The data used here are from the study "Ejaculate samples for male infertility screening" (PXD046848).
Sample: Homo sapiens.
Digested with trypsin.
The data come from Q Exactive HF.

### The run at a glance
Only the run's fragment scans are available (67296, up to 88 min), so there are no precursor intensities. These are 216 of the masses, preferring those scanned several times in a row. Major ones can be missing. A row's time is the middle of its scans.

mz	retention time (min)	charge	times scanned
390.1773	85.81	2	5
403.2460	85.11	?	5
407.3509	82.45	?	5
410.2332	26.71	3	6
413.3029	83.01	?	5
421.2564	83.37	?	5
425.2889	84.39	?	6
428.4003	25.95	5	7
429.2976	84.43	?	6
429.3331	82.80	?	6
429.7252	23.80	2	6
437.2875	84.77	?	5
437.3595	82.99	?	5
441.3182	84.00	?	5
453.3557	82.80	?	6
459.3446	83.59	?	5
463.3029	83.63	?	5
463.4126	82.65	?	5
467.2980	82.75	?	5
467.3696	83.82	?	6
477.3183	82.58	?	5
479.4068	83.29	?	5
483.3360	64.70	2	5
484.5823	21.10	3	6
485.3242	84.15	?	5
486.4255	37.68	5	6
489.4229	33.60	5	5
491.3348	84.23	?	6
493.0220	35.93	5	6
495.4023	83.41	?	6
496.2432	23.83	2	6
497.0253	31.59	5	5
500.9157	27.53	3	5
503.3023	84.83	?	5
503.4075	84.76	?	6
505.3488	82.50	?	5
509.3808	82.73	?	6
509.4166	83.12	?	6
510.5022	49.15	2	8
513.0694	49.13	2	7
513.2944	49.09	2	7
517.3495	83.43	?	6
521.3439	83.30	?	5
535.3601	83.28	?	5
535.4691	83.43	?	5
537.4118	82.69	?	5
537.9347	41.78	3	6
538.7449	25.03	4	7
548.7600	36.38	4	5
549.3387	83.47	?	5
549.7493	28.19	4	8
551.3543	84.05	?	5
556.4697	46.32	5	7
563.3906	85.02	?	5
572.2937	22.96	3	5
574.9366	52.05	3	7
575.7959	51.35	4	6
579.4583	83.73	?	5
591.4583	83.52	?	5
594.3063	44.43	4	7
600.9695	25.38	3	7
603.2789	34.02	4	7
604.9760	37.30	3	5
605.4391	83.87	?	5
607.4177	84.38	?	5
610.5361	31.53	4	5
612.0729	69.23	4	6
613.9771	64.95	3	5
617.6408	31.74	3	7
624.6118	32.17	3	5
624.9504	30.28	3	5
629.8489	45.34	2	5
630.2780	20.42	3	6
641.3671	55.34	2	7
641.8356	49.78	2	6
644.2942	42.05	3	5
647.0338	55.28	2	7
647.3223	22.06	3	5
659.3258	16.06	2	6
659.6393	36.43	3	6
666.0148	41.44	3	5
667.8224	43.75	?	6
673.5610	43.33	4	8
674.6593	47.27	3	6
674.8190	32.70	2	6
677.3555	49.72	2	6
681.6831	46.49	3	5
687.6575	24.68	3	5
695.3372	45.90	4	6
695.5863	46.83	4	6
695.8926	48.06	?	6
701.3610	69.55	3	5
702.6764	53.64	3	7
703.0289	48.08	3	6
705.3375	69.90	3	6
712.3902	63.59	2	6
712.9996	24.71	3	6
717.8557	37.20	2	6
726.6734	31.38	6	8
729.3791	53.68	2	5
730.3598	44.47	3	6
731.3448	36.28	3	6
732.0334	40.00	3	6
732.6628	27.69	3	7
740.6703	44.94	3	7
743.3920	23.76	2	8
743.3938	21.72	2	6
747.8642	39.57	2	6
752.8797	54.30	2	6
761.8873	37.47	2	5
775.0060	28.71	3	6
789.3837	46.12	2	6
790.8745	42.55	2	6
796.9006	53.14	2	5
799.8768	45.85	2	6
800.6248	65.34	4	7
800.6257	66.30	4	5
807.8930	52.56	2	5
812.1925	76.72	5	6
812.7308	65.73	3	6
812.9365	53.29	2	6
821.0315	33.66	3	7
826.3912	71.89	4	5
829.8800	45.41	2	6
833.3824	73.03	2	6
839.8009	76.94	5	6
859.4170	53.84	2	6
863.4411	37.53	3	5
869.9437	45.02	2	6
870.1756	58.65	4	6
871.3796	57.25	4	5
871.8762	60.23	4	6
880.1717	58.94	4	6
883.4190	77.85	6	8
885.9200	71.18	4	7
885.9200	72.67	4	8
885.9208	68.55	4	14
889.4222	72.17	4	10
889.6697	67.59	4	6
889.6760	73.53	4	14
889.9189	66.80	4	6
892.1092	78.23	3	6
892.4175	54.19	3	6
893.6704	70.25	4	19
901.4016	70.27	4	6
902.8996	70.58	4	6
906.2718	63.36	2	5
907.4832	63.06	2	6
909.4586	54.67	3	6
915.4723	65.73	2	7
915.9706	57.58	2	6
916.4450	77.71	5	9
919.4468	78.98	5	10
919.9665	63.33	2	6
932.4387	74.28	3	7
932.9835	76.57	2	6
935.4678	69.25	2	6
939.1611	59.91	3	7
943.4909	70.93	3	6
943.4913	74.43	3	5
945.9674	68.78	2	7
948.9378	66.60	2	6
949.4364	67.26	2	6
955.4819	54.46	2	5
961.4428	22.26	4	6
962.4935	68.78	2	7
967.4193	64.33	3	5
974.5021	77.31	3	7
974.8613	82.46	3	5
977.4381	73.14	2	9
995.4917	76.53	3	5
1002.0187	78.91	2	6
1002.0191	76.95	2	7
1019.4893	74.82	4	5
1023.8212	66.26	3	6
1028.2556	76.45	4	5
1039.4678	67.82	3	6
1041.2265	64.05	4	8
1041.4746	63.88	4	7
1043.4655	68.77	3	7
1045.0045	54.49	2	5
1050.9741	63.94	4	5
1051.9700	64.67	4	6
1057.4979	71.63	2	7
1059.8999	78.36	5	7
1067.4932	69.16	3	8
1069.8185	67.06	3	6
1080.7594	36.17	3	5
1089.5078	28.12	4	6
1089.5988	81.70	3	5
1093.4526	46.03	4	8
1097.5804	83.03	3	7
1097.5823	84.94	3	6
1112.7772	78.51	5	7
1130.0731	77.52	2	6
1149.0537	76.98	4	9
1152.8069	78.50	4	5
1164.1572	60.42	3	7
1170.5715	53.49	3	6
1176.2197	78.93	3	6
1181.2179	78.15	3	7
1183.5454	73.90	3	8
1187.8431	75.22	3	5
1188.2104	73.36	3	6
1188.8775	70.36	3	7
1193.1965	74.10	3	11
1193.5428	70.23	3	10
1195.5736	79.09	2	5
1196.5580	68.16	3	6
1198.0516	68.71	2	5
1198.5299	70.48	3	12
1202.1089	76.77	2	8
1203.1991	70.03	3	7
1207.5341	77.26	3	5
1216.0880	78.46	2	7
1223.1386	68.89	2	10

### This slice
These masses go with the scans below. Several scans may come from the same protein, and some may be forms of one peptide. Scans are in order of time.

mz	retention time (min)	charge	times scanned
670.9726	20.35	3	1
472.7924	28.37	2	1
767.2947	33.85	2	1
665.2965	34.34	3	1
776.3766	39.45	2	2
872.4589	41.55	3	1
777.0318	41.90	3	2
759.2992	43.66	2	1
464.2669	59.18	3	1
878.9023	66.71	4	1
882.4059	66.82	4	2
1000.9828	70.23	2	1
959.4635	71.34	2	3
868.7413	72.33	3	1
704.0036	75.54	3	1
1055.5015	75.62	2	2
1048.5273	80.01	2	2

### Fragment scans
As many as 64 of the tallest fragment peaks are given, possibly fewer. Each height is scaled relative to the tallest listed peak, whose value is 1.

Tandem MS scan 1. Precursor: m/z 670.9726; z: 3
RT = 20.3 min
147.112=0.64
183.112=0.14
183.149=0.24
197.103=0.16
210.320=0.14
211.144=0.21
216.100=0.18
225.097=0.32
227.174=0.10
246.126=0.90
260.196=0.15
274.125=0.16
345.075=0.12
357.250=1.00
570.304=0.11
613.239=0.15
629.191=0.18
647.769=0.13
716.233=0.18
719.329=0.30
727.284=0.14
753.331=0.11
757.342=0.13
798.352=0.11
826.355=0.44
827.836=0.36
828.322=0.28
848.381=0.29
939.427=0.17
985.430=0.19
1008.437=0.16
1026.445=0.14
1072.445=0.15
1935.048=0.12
Labelled peaks: {"147.112": "y1", "183.149": "int PL-CO", "197.103": "int SH-CO", "211.144": "int PL", "225.097": "int SH", "246.126": "a2", "260.196": "y2", "274.125": "b2", "357.250": "y3", "613.239": "b5", "719.329": "y6", "727.284": "b7", "757.342": "y14^2", "798.352": "a8", "826.355": "b8", "827.836": "b15^2", "848.381": "y7", "939.427": "b9", "985.430": "y8", "1008.437": "b10-H2O"}
Best candidate: C[+57.0215]LSHDGGVLSHESC[+57.0215]DPLK
Reliability: 0.99
Other possibilities: none

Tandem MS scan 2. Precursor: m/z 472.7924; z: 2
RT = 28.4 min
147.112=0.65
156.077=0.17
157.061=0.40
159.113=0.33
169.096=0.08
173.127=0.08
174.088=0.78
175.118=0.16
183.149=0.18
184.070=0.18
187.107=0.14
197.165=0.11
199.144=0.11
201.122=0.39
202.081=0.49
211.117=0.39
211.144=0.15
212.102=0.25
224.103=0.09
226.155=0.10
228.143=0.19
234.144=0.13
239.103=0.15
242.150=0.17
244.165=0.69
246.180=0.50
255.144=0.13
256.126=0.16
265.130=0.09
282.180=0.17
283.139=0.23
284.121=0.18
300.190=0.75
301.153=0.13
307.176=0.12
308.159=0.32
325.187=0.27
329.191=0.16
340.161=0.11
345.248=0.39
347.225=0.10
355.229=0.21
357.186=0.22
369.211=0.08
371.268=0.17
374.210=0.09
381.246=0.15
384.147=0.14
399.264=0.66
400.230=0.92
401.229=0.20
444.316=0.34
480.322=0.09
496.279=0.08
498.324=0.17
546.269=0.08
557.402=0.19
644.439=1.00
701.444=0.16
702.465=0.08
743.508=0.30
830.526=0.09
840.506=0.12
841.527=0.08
Labelled peaks: {"147.112": "y1", "174.088": "a2", "184.070": "b2-H2O", "202.081": "b2", "246.180": "y2", "282.180": "int VSL-H2O", "283.139": "b3-H2O", "284.121": "b3-NH3", "300.190": "int VSL", "301.153": "b3", "345.248": "y3", "444.316": "y4", "557.402": "y5", "644.439": "y6", "743.508": "y7", "830.526": "y8"}
Best candidate: NSVSLVVVK
Reliability: 0.99
Other possibilities: none

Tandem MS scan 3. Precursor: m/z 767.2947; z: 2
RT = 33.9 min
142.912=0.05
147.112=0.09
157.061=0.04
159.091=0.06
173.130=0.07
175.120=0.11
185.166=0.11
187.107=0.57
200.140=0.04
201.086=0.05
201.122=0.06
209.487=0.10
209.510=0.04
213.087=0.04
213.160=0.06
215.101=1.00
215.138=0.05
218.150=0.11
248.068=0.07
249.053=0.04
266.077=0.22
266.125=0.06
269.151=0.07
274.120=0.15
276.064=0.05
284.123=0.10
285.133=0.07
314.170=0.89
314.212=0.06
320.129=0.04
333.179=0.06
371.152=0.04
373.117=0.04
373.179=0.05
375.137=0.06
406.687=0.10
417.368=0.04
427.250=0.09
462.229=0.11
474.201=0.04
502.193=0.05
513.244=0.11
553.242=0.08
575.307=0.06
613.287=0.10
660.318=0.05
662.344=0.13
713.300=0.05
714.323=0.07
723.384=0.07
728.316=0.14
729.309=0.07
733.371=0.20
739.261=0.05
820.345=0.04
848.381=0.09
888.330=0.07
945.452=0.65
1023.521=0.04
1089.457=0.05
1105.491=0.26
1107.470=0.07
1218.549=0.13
Labelled peaks: {"248.068": "y2-H2O", "266.077": "y2", "285.133": "b2", "513.244": "b4", "660.318": "b5", "820.345": "b6"}
Best candidate: HFIDFC[+57.0215]TM[+15.9949]AEC[+57.0215]S
Reliability: 0.75
Other possibilities: another sequence or form - 0.25

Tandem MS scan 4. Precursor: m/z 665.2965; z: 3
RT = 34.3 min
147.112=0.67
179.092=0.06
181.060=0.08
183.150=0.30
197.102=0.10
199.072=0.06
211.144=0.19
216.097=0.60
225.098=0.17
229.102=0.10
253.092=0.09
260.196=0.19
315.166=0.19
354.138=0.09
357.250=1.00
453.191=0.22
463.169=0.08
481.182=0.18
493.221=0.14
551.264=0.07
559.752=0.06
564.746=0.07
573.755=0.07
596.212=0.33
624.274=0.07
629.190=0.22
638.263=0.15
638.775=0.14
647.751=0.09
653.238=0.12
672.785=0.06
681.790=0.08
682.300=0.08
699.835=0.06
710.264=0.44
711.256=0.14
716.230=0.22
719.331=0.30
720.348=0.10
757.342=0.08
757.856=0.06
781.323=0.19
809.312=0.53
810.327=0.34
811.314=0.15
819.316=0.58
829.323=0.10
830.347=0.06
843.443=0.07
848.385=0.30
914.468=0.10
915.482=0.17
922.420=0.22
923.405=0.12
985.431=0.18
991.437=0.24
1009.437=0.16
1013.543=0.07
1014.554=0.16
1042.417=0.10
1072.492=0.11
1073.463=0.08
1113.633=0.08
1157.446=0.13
Against scan 1, the neutral mass is about 17.03 Da lighter. Recurring here: scan 1's y1, y2, y3, y6, y7, y8 and y14^2. Shifted by that mass, divided by the ion's charge: scan 1's b5 to 596.212, b7 to 710.264, b8 to 809.312, b9 to 922.420, b15^2 to 819.316.
Labelled peaks: {"147.112": "y1", "183.150": "int PL-CO", "197.102": "int SH-CO", "211.144": "int PL", "225.098": "int SH", "229.102": "a2", "253.092": "int HD", "260.196": "y2", "354.138": "int SHE", "357.250": "y3", "453.191": "a4", "463.169": "b4-H2O", "481.182": "b4", "493.221": "y8^2", "564.746": "b11-H2O^2", "573.755": "b11^2", "596.212": "b5", "638.263": "b12^2", "653.238": "b6", "672.785": "b13-H2O^2", "681.790": "b13^2", "699.835": "y13^2", "710.264": "b7", "719.331": "y6", "757.342": "y14^2", "781.323": "a8", "809.312": "b8", "810.327": "b15-H2O^2", "819.316": "b15^2", "848.385": "y7", "922.420": "b9", "985.431": "y8", "991.437": "b10-H2O", "1009.437": "b10", "1072.492": "y9"}
Best candidate: C[+39.9949]LSHDGGVLSHESC[+57.0215]DPLK
Reliability: 0.70
Other possibilities: another sequence or form - 0.30

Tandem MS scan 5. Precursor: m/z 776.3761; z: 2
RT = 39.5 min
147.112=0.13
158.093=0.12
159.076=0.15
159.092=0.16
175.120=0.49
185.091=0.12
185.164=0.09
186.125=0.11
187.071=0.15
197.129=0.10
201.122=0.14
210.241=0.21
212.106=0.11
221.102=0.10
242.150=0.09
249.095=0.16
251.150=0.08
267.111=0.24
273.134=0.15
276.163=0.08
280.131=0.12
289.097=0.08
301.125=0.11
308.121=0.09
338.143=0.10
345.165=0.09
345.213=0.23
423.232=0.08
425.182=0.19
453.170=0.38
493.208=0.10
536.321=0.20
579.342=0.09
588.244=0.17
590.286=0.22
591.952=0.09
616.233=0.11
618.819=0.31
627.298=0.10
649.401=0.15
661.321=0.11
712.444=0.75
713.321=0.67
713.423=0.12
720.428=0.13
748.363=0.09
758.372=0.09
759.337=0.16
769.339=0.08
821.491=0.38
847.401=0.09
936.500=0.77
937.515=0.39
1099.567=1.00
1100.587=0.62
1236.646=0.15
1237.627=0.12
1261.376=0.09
Labelled peaks: {"158.093": "y1-NH3", "159.076": "a2", "175.120": "y1", "187.071": "b2", "276.163": "y2", "338.143": "int AEH", "423.232": "y3", "453.170": "b4", "536.321": "y4", "616.233": "b5", "618.819": "y10^2", "649.401": "y5", "720.428": "y6", "821.491": "y7", "936.500": "y8", "1099.567": "y9", "1236.646": "y10"}
Best candidate: DAEHYDTAILFTR
Reliability: 0.99
Other possibilities: none

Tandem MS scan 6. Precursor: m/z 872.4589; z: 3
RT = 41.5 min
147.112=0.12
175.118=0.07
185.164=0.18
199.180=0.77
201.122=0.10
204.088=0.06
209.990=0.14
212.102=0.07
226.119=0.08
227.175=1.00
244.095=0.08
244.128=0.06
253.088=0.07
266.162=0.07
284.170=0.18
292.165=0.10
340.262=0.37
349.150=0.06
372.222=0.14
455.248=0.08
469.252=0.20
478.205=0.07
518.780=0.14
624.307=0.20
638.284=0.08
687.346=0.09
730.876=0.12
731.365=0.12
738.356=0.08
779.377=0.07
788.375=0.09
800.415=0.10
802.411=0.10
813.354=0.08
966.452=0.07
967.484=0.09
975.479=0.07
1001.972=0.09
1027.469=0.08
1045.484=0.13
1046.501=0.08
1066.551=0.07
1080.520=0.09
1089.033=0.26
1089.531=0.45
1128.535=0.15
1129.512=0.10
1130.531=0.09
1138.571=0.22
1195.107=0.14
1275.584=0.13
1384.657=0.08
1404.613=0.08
Labelled peaks: {"147.112": "y1", "199.180": "a2", "212.102": "int NP", "227.175": "b2", "244.095": "int NE", "266.162": "y2-H2O", "284.170": "y2", "340.262": "b3", "478.205": "int PNEH", "624.307": "y5", "730.876": "y12^2", "738.356": "y6", "779.377": "y13-H2O^2", "788.375": "y13^2", "1080.520": "y19-NH3^2", "1089.033": "y19^2", "1089.531": "y19^2+i", "1138.571": "y20^2", "1195.107": "y21^2"}
Best candidate: IILVSSANEIDVRPC[+57.0215]PLNPNEHK
Reliability: 0.90
Other possibilities: none

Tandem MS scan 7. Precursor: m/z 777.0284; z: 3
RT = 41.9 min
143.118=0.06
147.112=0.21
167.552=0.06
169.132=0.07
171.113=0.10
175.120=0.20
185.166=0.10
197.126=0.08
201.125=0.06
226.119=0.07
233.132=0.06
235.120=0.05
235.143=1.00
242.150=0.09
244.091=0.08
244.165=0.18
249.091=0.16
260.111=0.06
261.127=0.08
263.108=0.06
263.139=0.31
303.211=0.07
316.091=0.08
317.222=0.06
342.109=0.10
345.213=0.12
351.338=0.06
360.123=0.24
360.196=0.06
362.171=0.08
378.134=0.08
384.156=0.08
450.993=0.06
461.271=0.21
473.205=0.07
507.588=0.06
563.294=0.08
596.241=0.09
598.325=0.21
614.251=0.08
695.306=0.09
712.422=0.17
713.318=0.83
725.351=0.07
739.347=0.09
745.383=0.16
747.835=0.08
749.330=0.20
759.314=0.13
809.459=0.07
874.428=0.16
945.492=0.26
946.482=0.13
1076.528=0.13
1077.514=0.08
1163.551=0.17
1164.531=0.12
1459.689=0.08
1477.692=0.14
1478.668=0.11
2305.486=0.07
Labelled peaks: {"147.112": "y1", "235.143": "a2", "263.139": "b2", "317.222": "y3", "360.123": "int ETM[+15.9949]-H2O", "360.196": "int M[+15.9949]LV", "378.134": "int ETM[+15.9949]", "461.271": "y5", "598.325": "y6", "695.306": "y13-NH3^2", "739.347": "y14^2", "874.428": "y8", "945.492": "y9", "1076.528": "y10", "1163.551": "y11", "1459.689": "y14-H2O", "1477.692": "y14"}
Best candidate: YVETM[+15.9949]LVADQSMAEFHGSGLK
Reliability: 0.90
Other possibilities: none

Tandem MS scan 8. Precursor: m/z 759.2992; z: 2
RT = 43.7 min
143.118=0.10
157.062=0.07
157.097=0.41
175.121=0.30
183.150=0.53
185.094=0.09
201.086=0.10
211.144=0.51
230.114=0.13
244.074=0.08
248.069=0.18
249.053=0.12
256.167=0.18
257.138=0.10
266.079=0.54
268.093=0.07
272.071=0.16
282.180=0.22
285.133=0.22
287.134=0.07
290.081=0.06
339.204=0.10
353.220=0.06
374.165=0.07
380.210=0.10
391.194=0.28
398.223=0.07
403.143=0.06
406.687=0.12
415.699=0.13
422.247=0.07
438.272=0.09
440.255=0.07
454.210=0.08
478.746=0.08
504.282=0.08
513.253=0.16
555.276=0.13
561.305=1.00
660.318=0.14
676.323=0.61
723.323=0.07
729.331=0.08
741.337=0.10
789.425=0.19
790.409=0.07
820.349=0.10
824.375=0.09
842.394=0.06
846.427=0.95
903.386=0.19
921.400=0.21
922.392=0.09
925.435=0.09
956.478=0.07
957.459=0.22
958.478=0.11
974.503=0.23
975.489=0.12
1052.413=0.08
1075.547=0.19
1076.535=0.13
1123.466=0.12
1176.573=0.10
Labelled peaks: {"248.069": "y2-H2O", "257.138": "a2", "266.079": "y2", "285.133": "b2", "380.210": "b3-H2O", "398.223": "b3", "513.253": "b4", "660.318": "b5", "820.349": "b6", "903.386": "b7-H2O", "921.400": "b7", "1052.413": "b8", "1123.466": "b9"}
Best candidate: HFIDFC[+57.0215]TMAEC[+57.0215]S
Reliability: 0.99
Other possibilities: none

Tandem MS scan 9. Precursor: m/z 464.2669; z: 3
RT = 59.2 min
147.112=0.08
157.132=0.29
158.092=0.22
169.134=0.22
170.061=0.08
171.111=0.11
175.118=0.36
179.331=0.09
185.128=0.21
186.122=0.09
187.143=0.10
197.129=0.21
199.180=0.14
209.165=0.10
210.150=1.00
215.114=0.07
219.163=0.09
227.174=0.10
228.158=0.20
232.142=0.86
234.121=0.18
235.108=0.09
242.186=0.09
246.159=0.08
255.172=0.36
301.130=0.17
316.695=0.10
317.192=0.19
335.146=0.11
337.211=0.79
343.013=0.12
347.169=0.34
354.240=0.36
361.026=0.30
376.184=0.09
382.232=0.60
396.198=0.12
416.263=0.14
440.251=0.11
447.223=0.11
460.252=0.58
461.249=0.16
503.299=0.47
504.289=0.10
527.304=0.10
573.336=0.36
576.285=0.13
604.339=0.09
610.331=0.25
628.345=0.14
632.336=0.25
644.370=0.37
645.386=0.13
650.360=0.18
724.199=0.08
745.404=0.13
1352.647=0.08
Labelled peaks: {"158.092": "y1-NH3", "175.118": "y1", "246.159": "y2", "301.130": "b2", "317.192": "y3", "382.232": "y7^2", "396.198": "b3-H2O", "416.263": "y4", "503.299": "y5", "527.304": "b4", "610.331": "b5-H2O", "628.345": "b5", "650.360": "y6"}
Best candidate: HYLLTLFSVAAR
Reliability: 0.99
Other possibilities: none

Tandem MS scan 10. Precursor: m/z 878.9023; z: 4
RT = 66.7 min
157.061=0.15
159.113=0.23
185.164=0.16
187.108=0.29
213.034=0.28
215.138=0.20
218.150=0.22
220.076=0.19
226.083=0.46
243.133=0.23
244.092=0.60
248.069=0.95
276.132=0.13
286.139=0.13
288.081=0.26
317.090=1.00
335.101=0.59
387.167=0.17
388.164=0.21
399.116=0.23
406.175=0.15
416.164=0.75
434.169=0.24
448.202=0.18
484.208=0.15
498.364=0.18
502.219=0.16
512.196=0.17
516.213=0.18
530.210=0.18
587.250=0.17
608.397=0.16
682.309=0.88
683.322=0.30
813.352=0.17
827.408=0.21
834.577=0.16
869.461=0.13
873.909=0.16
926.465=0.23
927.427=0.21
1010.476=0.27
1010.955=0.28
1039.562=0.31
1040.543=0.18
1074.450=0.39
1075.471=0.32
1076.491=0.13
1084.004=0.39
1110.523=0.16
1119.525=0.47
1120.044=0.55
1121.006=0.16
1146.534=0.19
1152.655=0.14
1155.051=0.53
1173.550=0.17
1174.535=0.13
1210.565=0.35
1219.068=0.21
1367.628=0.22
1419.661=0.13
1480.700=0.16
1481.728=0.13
Labelled peaks: {"159.113": "int SV-CO", "187.108": "int SV", "215.138": "int IE-CO", "218.150": "y2", "220.076": "a2", "243.133": "int IE", "248.069": "b2", "286.139": "int DGL", "288.081": "int DDG", "317.090": "b3-H2O", "335.101": "b3", "406.175": "a4", "416.164": "b4-H2O", "434.169": "b4", "448.202": "y4", "682.309": "y6", "813.352": "y7", "873.909": "y15^2", "1010.476": "y18^2", "1074.450": "y9", "1075.471": "y19-NH3^2", "1084.004": "y19^2", "1110.523": "y20-H2O^2", "1119.525": "y20^2", "1146.534": "y21-NH3^2", "1155.051": "y21^2", "1173.550": "y10", "1210.565": "y22-NH3^2", "1219.068": "y22^2", "1367.628": "y12", "1480.700": "y13"}
Best candidate: SC[+57.0215]SVIEDDGLQAAFTTAHELGHVFNMPHDDAK
Reliability: 0.99
Other possibilities: none

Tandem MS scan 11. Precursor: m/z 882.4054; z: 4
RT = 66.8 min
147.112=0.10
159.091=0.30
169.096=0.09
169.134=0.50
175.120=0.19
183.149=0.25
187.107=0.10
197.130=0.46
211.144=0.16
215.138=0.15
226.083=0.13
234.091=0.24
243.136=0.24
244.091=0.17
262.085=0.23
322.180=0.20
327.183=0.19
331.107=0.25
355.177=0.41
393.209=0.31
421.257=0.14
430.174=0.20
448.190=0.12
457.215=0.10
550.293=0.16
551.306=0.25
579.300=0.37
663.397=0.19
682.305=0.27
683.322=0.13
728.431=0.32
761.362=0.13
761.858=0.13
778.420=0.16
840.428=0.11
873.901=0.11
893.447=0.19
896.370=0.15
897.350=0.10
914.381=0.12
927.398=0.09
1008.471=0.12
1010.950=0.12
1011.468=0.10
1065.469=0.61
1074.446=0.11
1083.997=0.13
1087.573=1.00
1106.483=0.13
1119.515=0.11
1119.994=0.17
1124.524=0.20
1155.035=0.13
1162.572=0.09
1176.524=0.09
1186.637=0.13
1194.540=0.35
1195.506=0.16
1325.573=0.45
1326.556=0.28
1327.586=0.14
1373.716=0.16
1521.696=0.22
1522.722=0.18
Labelled peaks: {"147.112": "y1", "234.091": "a2", "262.085": "b2", "331.107": "b3-H2O", "430.174": "b4-H2O", "448.190": "b4", "682.305": "y6", "873.901": "y15^2", "927.398": "y8", "1065.469": "b29^3", "1083.997": "y19^2", "1119.515": "y20^2", "1155.035": "y21^2"}
Best candidate: SC[+71.0371]SVIEDDGLQAAFTTAHELGHVFNMPHDDAK
Reliability: 0.40
Other possibilities: another sequence or form - 0.60

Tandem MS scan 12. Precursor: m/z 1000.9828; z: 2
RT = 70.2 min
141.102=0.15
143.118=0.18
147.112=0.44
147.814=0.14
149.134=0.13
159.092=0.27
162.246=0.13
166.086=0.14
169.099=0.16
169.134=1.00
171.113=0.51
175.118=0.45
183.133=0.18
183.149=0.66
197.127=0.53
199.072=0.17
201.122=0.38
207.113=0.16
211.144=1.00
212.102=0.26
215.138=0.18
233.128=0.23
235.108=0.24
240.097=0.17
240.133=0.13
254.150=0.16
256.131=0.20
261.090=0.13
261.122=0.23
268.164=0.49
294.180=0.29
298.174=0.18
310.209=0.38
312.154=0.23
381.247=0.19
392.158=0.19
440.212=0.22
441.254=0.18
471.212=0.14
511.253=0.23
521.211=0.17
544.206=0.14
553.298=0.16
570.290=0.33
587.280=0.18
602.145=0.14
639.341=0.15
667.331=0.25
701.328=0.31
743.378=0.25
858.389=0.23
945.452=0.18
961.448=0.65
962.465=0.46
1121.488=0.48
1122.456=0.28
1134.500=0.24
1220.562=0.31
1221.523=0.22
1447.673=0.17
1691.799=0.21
Labelled peaks: {"147.112": "y1", "183.149": "a2", "211.144": "b2", "268.164": "int PVA", "294.180": "y2", "310.209": "b3", "381.247": "b4", "440.212": "int PVAGD", "441.254": "y3", "553.298": "b6", "570.290": "y4", "639.341": "a8", "667.331": "b8", "701.328": "y5", "961.448": "y7", "1121.488": "y8", "1220.562": "y9", "1447.673": "y12"}
Best candidate: LPVAGDGGLVC[+57.0215]PYMEFFK selected as M+1
Reliability: 0.99
Other possibilities: none

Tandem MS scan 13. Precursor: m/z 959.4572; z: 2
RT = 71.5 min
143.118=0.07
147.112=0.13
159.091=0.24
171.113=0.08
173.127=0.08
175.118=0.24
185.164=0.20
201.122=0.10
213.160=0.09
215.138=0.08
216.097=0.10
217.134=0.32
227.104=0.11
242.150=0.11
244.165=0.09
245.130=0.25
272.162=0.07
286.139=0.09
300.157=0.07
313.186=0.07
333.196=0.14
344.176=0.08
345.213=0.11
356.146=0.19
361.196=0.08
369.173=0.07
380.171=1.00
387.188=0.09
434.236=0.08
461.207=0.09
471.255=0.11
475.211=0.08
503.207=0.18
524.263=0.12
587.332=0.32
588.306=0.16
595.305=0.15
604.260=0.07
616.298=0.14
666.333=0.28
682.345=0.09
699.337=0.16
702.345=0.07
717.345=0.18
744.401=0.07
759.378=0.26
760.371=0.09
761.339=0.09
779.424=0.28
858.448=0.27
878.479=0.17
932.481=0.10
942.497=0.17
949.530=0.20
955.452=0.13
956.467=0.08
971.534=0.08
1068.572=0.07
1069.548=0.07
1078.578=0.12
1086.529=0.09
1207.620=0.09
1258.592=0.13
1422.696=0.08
Labelled peaks: {"147.112": "y1", "159.091": "imm(W)", "217.134": "a2", "245.130": "b2", "333.196": "y2", "434.236": "y3", "682.345": "y5", "955.452": "y7", "1068.572": "y8", "1422.696": "y11-NH3"}
Best candidate: FPFSENQIC[+57.0215]LTFTWK
Reliability: 0.90
Other possibilities: none

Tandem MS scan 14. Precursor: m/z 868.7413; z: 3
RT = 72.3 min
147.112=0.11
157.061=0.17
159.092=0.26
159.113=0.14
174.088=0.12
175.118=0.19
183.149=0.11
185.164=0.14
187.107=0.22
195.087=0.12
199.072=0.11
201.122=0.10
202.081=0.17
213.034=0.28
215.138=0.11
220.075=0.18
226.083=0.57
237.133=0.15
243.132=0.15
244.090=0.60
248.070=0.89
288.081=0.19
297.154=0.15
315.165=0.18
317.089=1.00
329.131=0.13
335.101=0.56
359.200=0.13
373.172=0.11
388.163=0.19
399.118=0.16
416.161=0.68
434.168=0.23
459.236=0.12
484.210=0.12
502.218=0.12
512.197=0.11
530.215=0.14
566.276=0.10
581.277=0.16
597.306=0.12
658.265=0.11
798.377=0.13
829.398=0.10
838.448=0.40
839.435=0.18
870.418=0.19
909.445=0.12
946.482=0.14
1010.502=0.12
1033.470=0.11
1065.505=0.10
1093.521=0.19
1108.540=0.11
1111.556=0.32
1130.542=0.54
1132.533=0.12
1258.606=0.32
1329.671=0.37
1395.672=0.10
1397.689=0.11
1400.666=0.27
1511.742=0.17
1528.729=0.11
Relative to scan 10, this peptide measures about 908.38 Da lighter. Recurring here: that scan's b2, b3 and b4.
Labelled peaks: {"220.075": "a2", "248.070": "b2", "288.081": "int DDG", "317.089": "b3-H2O", "335.101": "b3", "416.161": "b4-H2O", "434.168": "b4", "459.236": "y4", "909.445": "y8", "1010.502": "y9", "1093.521": "y10-H2O", "1111.556": "y10", "1258.606": "y11", "1329.671": "y12", "1511.742": "y14-NH3", "1528.729": "y14"}
Best candidate: SC[+57.0215]SVIEDDGLQAAFTTAHELGHVF
Reliability: 0.90
Other possibilities: none

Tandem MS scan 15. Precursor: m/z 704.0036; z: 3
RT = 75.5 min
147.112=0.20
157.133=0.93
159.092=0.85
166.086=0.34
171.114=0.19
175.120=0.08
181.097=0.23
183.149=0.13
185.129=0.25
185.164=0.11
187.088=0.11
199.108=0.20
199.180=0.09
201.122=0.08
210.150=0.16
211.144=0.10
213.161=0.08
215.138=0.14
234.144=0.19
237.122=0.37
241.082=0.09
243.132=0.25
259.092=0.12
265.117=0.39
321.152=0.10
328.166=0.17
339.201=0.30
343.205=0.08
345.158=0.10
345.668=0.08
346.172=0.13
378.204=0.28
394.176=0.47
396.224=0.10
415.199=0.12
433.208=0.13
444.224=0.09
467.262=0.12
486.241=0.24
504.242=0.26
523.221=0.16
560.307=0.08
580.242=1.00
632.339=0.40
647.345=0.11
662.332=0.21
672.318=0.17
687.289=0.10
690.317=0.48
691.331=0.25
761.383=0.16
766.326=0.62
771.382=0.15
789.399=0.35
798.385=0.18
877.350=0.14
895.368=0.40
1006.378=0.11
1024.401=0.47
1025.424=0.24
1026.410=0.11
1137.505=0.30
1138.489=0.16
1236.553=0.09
Labelled peaks: {"147.112": "y1", "157.133": "a2", "159.092": "imm(W)", "171.114": "int PT-CO", "181.097": "int PT-H2O", "183.149": "int IP-CO", "185.129": "b2", "185.164": "int VI-CO", "199.108": "int PT", "211.144": "int IP", "213.161": "int VI", "234.144": "y2", "241.082": "int EE-H2O", "259.092": "int EE", "345.158": "int SAW", "394.176": "y3", "433.208": "int PTFS", "444.224": "int SAWV", "523.221": "y4", "580.242": "y5", "766.326": "y6", "877.350": "y7-H2O", "895.368": "y7", "1006.378": "y8-H2O", "1024.401": "y8", "1137.505": "y9", "1236.553": "y10"}
Best candidate: AIPTFSAWVIEEWGEC[+57.0215]SK
Reliability: 0.99
Other possibilities: none

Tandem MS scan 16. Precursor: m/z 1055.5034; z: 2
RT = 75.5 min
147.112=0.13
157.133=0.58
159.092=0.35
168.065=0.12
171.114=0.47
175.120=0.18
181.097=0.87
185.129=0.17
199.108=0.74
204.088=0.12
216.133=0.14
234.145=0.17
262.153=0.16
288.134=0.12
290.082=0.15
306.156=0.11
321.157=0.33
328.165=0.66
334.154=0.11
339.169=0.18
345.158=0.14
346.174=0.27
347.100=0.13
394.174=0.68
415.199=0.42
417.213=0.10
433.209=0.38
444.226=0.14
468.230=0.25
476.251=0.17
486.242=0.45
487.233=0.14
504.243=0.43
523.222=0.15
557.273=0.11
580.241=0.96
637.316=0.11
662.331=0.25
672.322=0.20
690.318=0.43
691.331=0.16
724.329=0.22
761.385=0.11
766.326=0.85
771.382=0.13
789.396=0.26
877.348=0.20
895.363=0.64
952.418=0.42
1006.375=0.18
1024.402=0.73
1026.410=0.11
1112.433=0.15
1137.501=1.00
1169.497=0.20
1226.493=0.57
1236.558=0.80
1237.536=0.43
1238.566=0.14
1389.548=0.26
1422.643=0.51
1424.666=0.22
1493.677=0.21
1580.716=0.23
The same neutral mass as scan 15, at another charge and at about the same time. Shared peaks include scan 15's y3, y4, y5, y6, y7, y8, y9 and y10.
Labelled peaks: {"147.112": "y1", "157.133": "a2", "159.092": "imm(W)", "171.114": "int PT-CO", "181.097": "int PT-H2O", "185.129": "b2", "199.108": "int PT", "216.133": "y2-H2O", "234.145": "y2", "290.082": "int EC[+57.0215]", "328.165": "int PTF-H2O", "345.158": "int SAW", "346.174": "int PTF", "347.100": "int GEC[+57.0215]", "394.174": "y3", "433.209": "int PTFS", "444.226": "int SAWV", "504.243": "int PTFSA", "523.222": "y4", "580.241": "y5", "766.326": "y6", "877.348": "y7-H2O", "895.363": "y7", "1006.375": "y8-H2O", "1024.402": "y8", "1137.501": "y9", "1236.558": "y10", "1422.643": "y11", "1493.677": "y12", "1580.716": "y13"}
Best candidate: AIPTFSAWVIEEWGEC[+57.0215]SK
Reliability: 0.99
Other possibilities: none

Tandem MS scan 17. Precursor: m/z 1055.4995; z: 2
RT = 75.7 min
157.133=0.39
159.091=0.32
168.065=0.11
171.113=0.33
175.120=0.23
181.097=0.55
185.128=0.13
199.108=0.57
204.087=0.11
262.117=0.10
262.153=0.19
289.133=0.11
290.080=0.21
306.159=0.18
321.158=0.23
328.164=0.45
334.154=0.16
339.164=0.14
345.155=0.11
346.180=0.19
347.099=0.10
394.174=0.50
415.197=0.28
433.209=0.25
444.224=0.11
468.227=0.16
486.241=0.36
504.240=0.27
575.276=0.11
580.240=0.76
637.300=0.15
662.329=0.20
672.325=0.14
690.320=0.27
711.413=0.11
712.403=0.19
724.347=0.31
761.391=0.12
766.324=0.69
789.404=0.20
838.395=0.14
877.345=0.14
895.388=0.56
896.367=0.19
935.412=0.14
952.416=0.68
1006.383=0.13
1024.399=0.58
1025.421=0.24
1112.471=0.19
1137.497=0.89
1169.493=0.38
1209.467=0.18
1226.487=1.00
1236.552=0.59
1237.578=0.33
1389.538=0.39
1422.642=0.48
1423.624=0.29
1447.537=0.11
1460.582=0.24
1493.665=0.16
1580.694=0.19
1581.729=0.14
The same neutral mass as scan 15, at another charge and at about the same time. Shared peaks include scan 15's b2, y3, y5, y6, y8, y9 and y10.
Labelled peaks: {"157.133": "a2", "159.091": "imm(W)", "185.128": "b2", "345.155": "int SAW", "347.099": "int GEC[+57.0215]", "394.174": "y3", "433.209": "int PTFS", "444.224": "int SAWV", "504.240": "int PTFSA", "580.240": "y5", "690.320": "int PTFSAW", "766.324": "y6", "877.345": "y7-H2O", "1006.383": "y8-H2O", "1024.399": "y8", "1137.497": "y9", "1236.552": "y10", "1422.642": "y11", "1493.665": "y12", "1580.694": "y13"}
Best candidate: AIPTFSAWVIEEWGEC[+57.0215]SK
Reliability: 0.99
Other possibilities: none

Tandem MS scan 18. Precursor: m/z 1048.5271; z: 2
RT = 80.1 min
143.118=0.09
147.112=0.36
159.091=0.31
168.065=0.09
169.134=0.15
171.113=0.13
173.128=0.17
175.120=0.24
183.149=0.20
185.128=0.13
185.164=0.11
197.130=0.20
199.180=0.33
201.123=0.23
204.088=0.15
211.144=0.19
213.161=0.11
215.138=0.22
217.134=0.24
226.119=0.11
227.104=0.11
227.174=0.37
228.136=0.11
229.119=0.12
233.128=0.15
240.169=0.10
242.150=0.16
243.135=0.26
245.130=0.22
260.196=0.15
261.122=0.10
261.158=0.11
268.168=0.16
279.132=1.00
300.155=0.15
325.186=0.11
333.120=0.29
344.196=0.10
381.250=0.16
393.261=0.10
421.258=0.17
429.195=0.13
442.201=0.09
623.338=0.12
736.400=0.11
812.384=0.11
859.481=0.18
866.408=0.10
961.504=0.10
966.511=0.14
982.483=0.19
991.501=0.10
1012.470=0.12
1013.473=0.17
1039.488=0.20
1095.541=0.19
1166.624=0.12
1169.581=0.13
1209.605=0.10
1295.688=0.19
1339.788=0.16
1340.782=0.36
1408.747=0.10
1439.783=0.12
Labelled peaks: {"147.112": "y1", "260.196": "y2", "300.155": "b3", "429.195": "b4", "966.511": "y8", "1166.624": "y10", "1408.747": "y12"}
Best candidate: ADLEMQIESLTEELAYLK
Reliability: 0.90
Other possibilities: none

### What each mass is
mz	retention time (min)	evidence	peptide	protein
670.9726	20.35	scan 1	C[+57.0215]LSHDGGVLSHESC[+57.0215]DPLK	ADAMTS1
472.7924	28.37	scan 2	NSVSLVVVK	ADAMTS1
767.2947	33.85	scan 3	HFIDFC[+57.0215]TM[+15.9949]AEC[+57.0215]S (uncertain)	ADAMTS1, if the peptide is right
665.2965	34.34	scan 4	C[+39.9949]LSHDGGVLSHESC[+57.0215]DPLK (uncertain)	ADAMTS1, if the peptide is right
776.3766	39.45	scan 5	DAEHYDTAILFTR	ADAMTS1
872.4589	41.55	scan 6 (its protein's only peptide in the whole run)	IILVSSANEIDVRPC[+57.0215]PLNPNEHK	IL1R1 (rests on one peptide)
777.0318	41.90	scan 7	YVETM[+15.9949]LVADQSMAEFHGSGLK	ADAMTS1
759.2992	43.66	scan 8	HFIDFC[+57.0215]TMAEC[+57.0215]S	ADAMTS1
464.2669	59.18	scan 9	HYLLTLFSVAAR	ADAMTS1
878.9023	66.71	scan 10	SC[+57.0215]SVIEDDGLQAAFTTAHELGHVFNMPHDDAK	ADAMTS1
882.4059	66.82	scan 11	SC[+71.0371]SVIEDDGLQAAFTTAHELGHVFNMPHDDAK (only a guess)	ADAMTS1, if the peptide is right
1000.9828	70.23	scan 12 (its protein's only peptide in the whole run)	LPVAGDGGLVC[+57.0215]PYMEFFK selected as M+1	IL1R1 (rests on one peptide)
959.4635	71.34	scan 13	FPFSENQIC[+57.0215]LTFTWK	PDCD6IP
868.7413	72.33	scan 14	SC[+57.0215]SVIEDDGLQAAFTTAHELGHVF	ADAMTS1
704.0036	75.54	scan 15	AIPTFSAWVIEEWGEC[+57.0215]SK	ADAMTS1
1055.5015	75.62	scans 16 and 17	AIPTFSAWVIEEWGEC[+57.0215]SK	ADAMTS1
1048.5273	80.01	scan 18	ADLEMQIESLTEELAYLK	KRT10 (or a close relative), a contaminant

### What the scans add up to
- Scans 1, 2, 5, 7, 8, 9, 10, 14, 15, 16 and 17: 9 peptides of A disintegrin and metalloproteinase with thrombospondin motifs 1 (ADAMTS1, Q9UHI8). These scans cover residues 259-291, 300-308, 346-358, 384-415, 851-868, 935-952 and 956-967 of its 967 residues. Scans 3, 4 and 11 may belong here too.
- Scans 6 and 12: 2 peptides of Interleukin-1 receptor type 1 (IL1R1, P14778). These scans cover residues 30-52 and 132-149 of its 569 residues.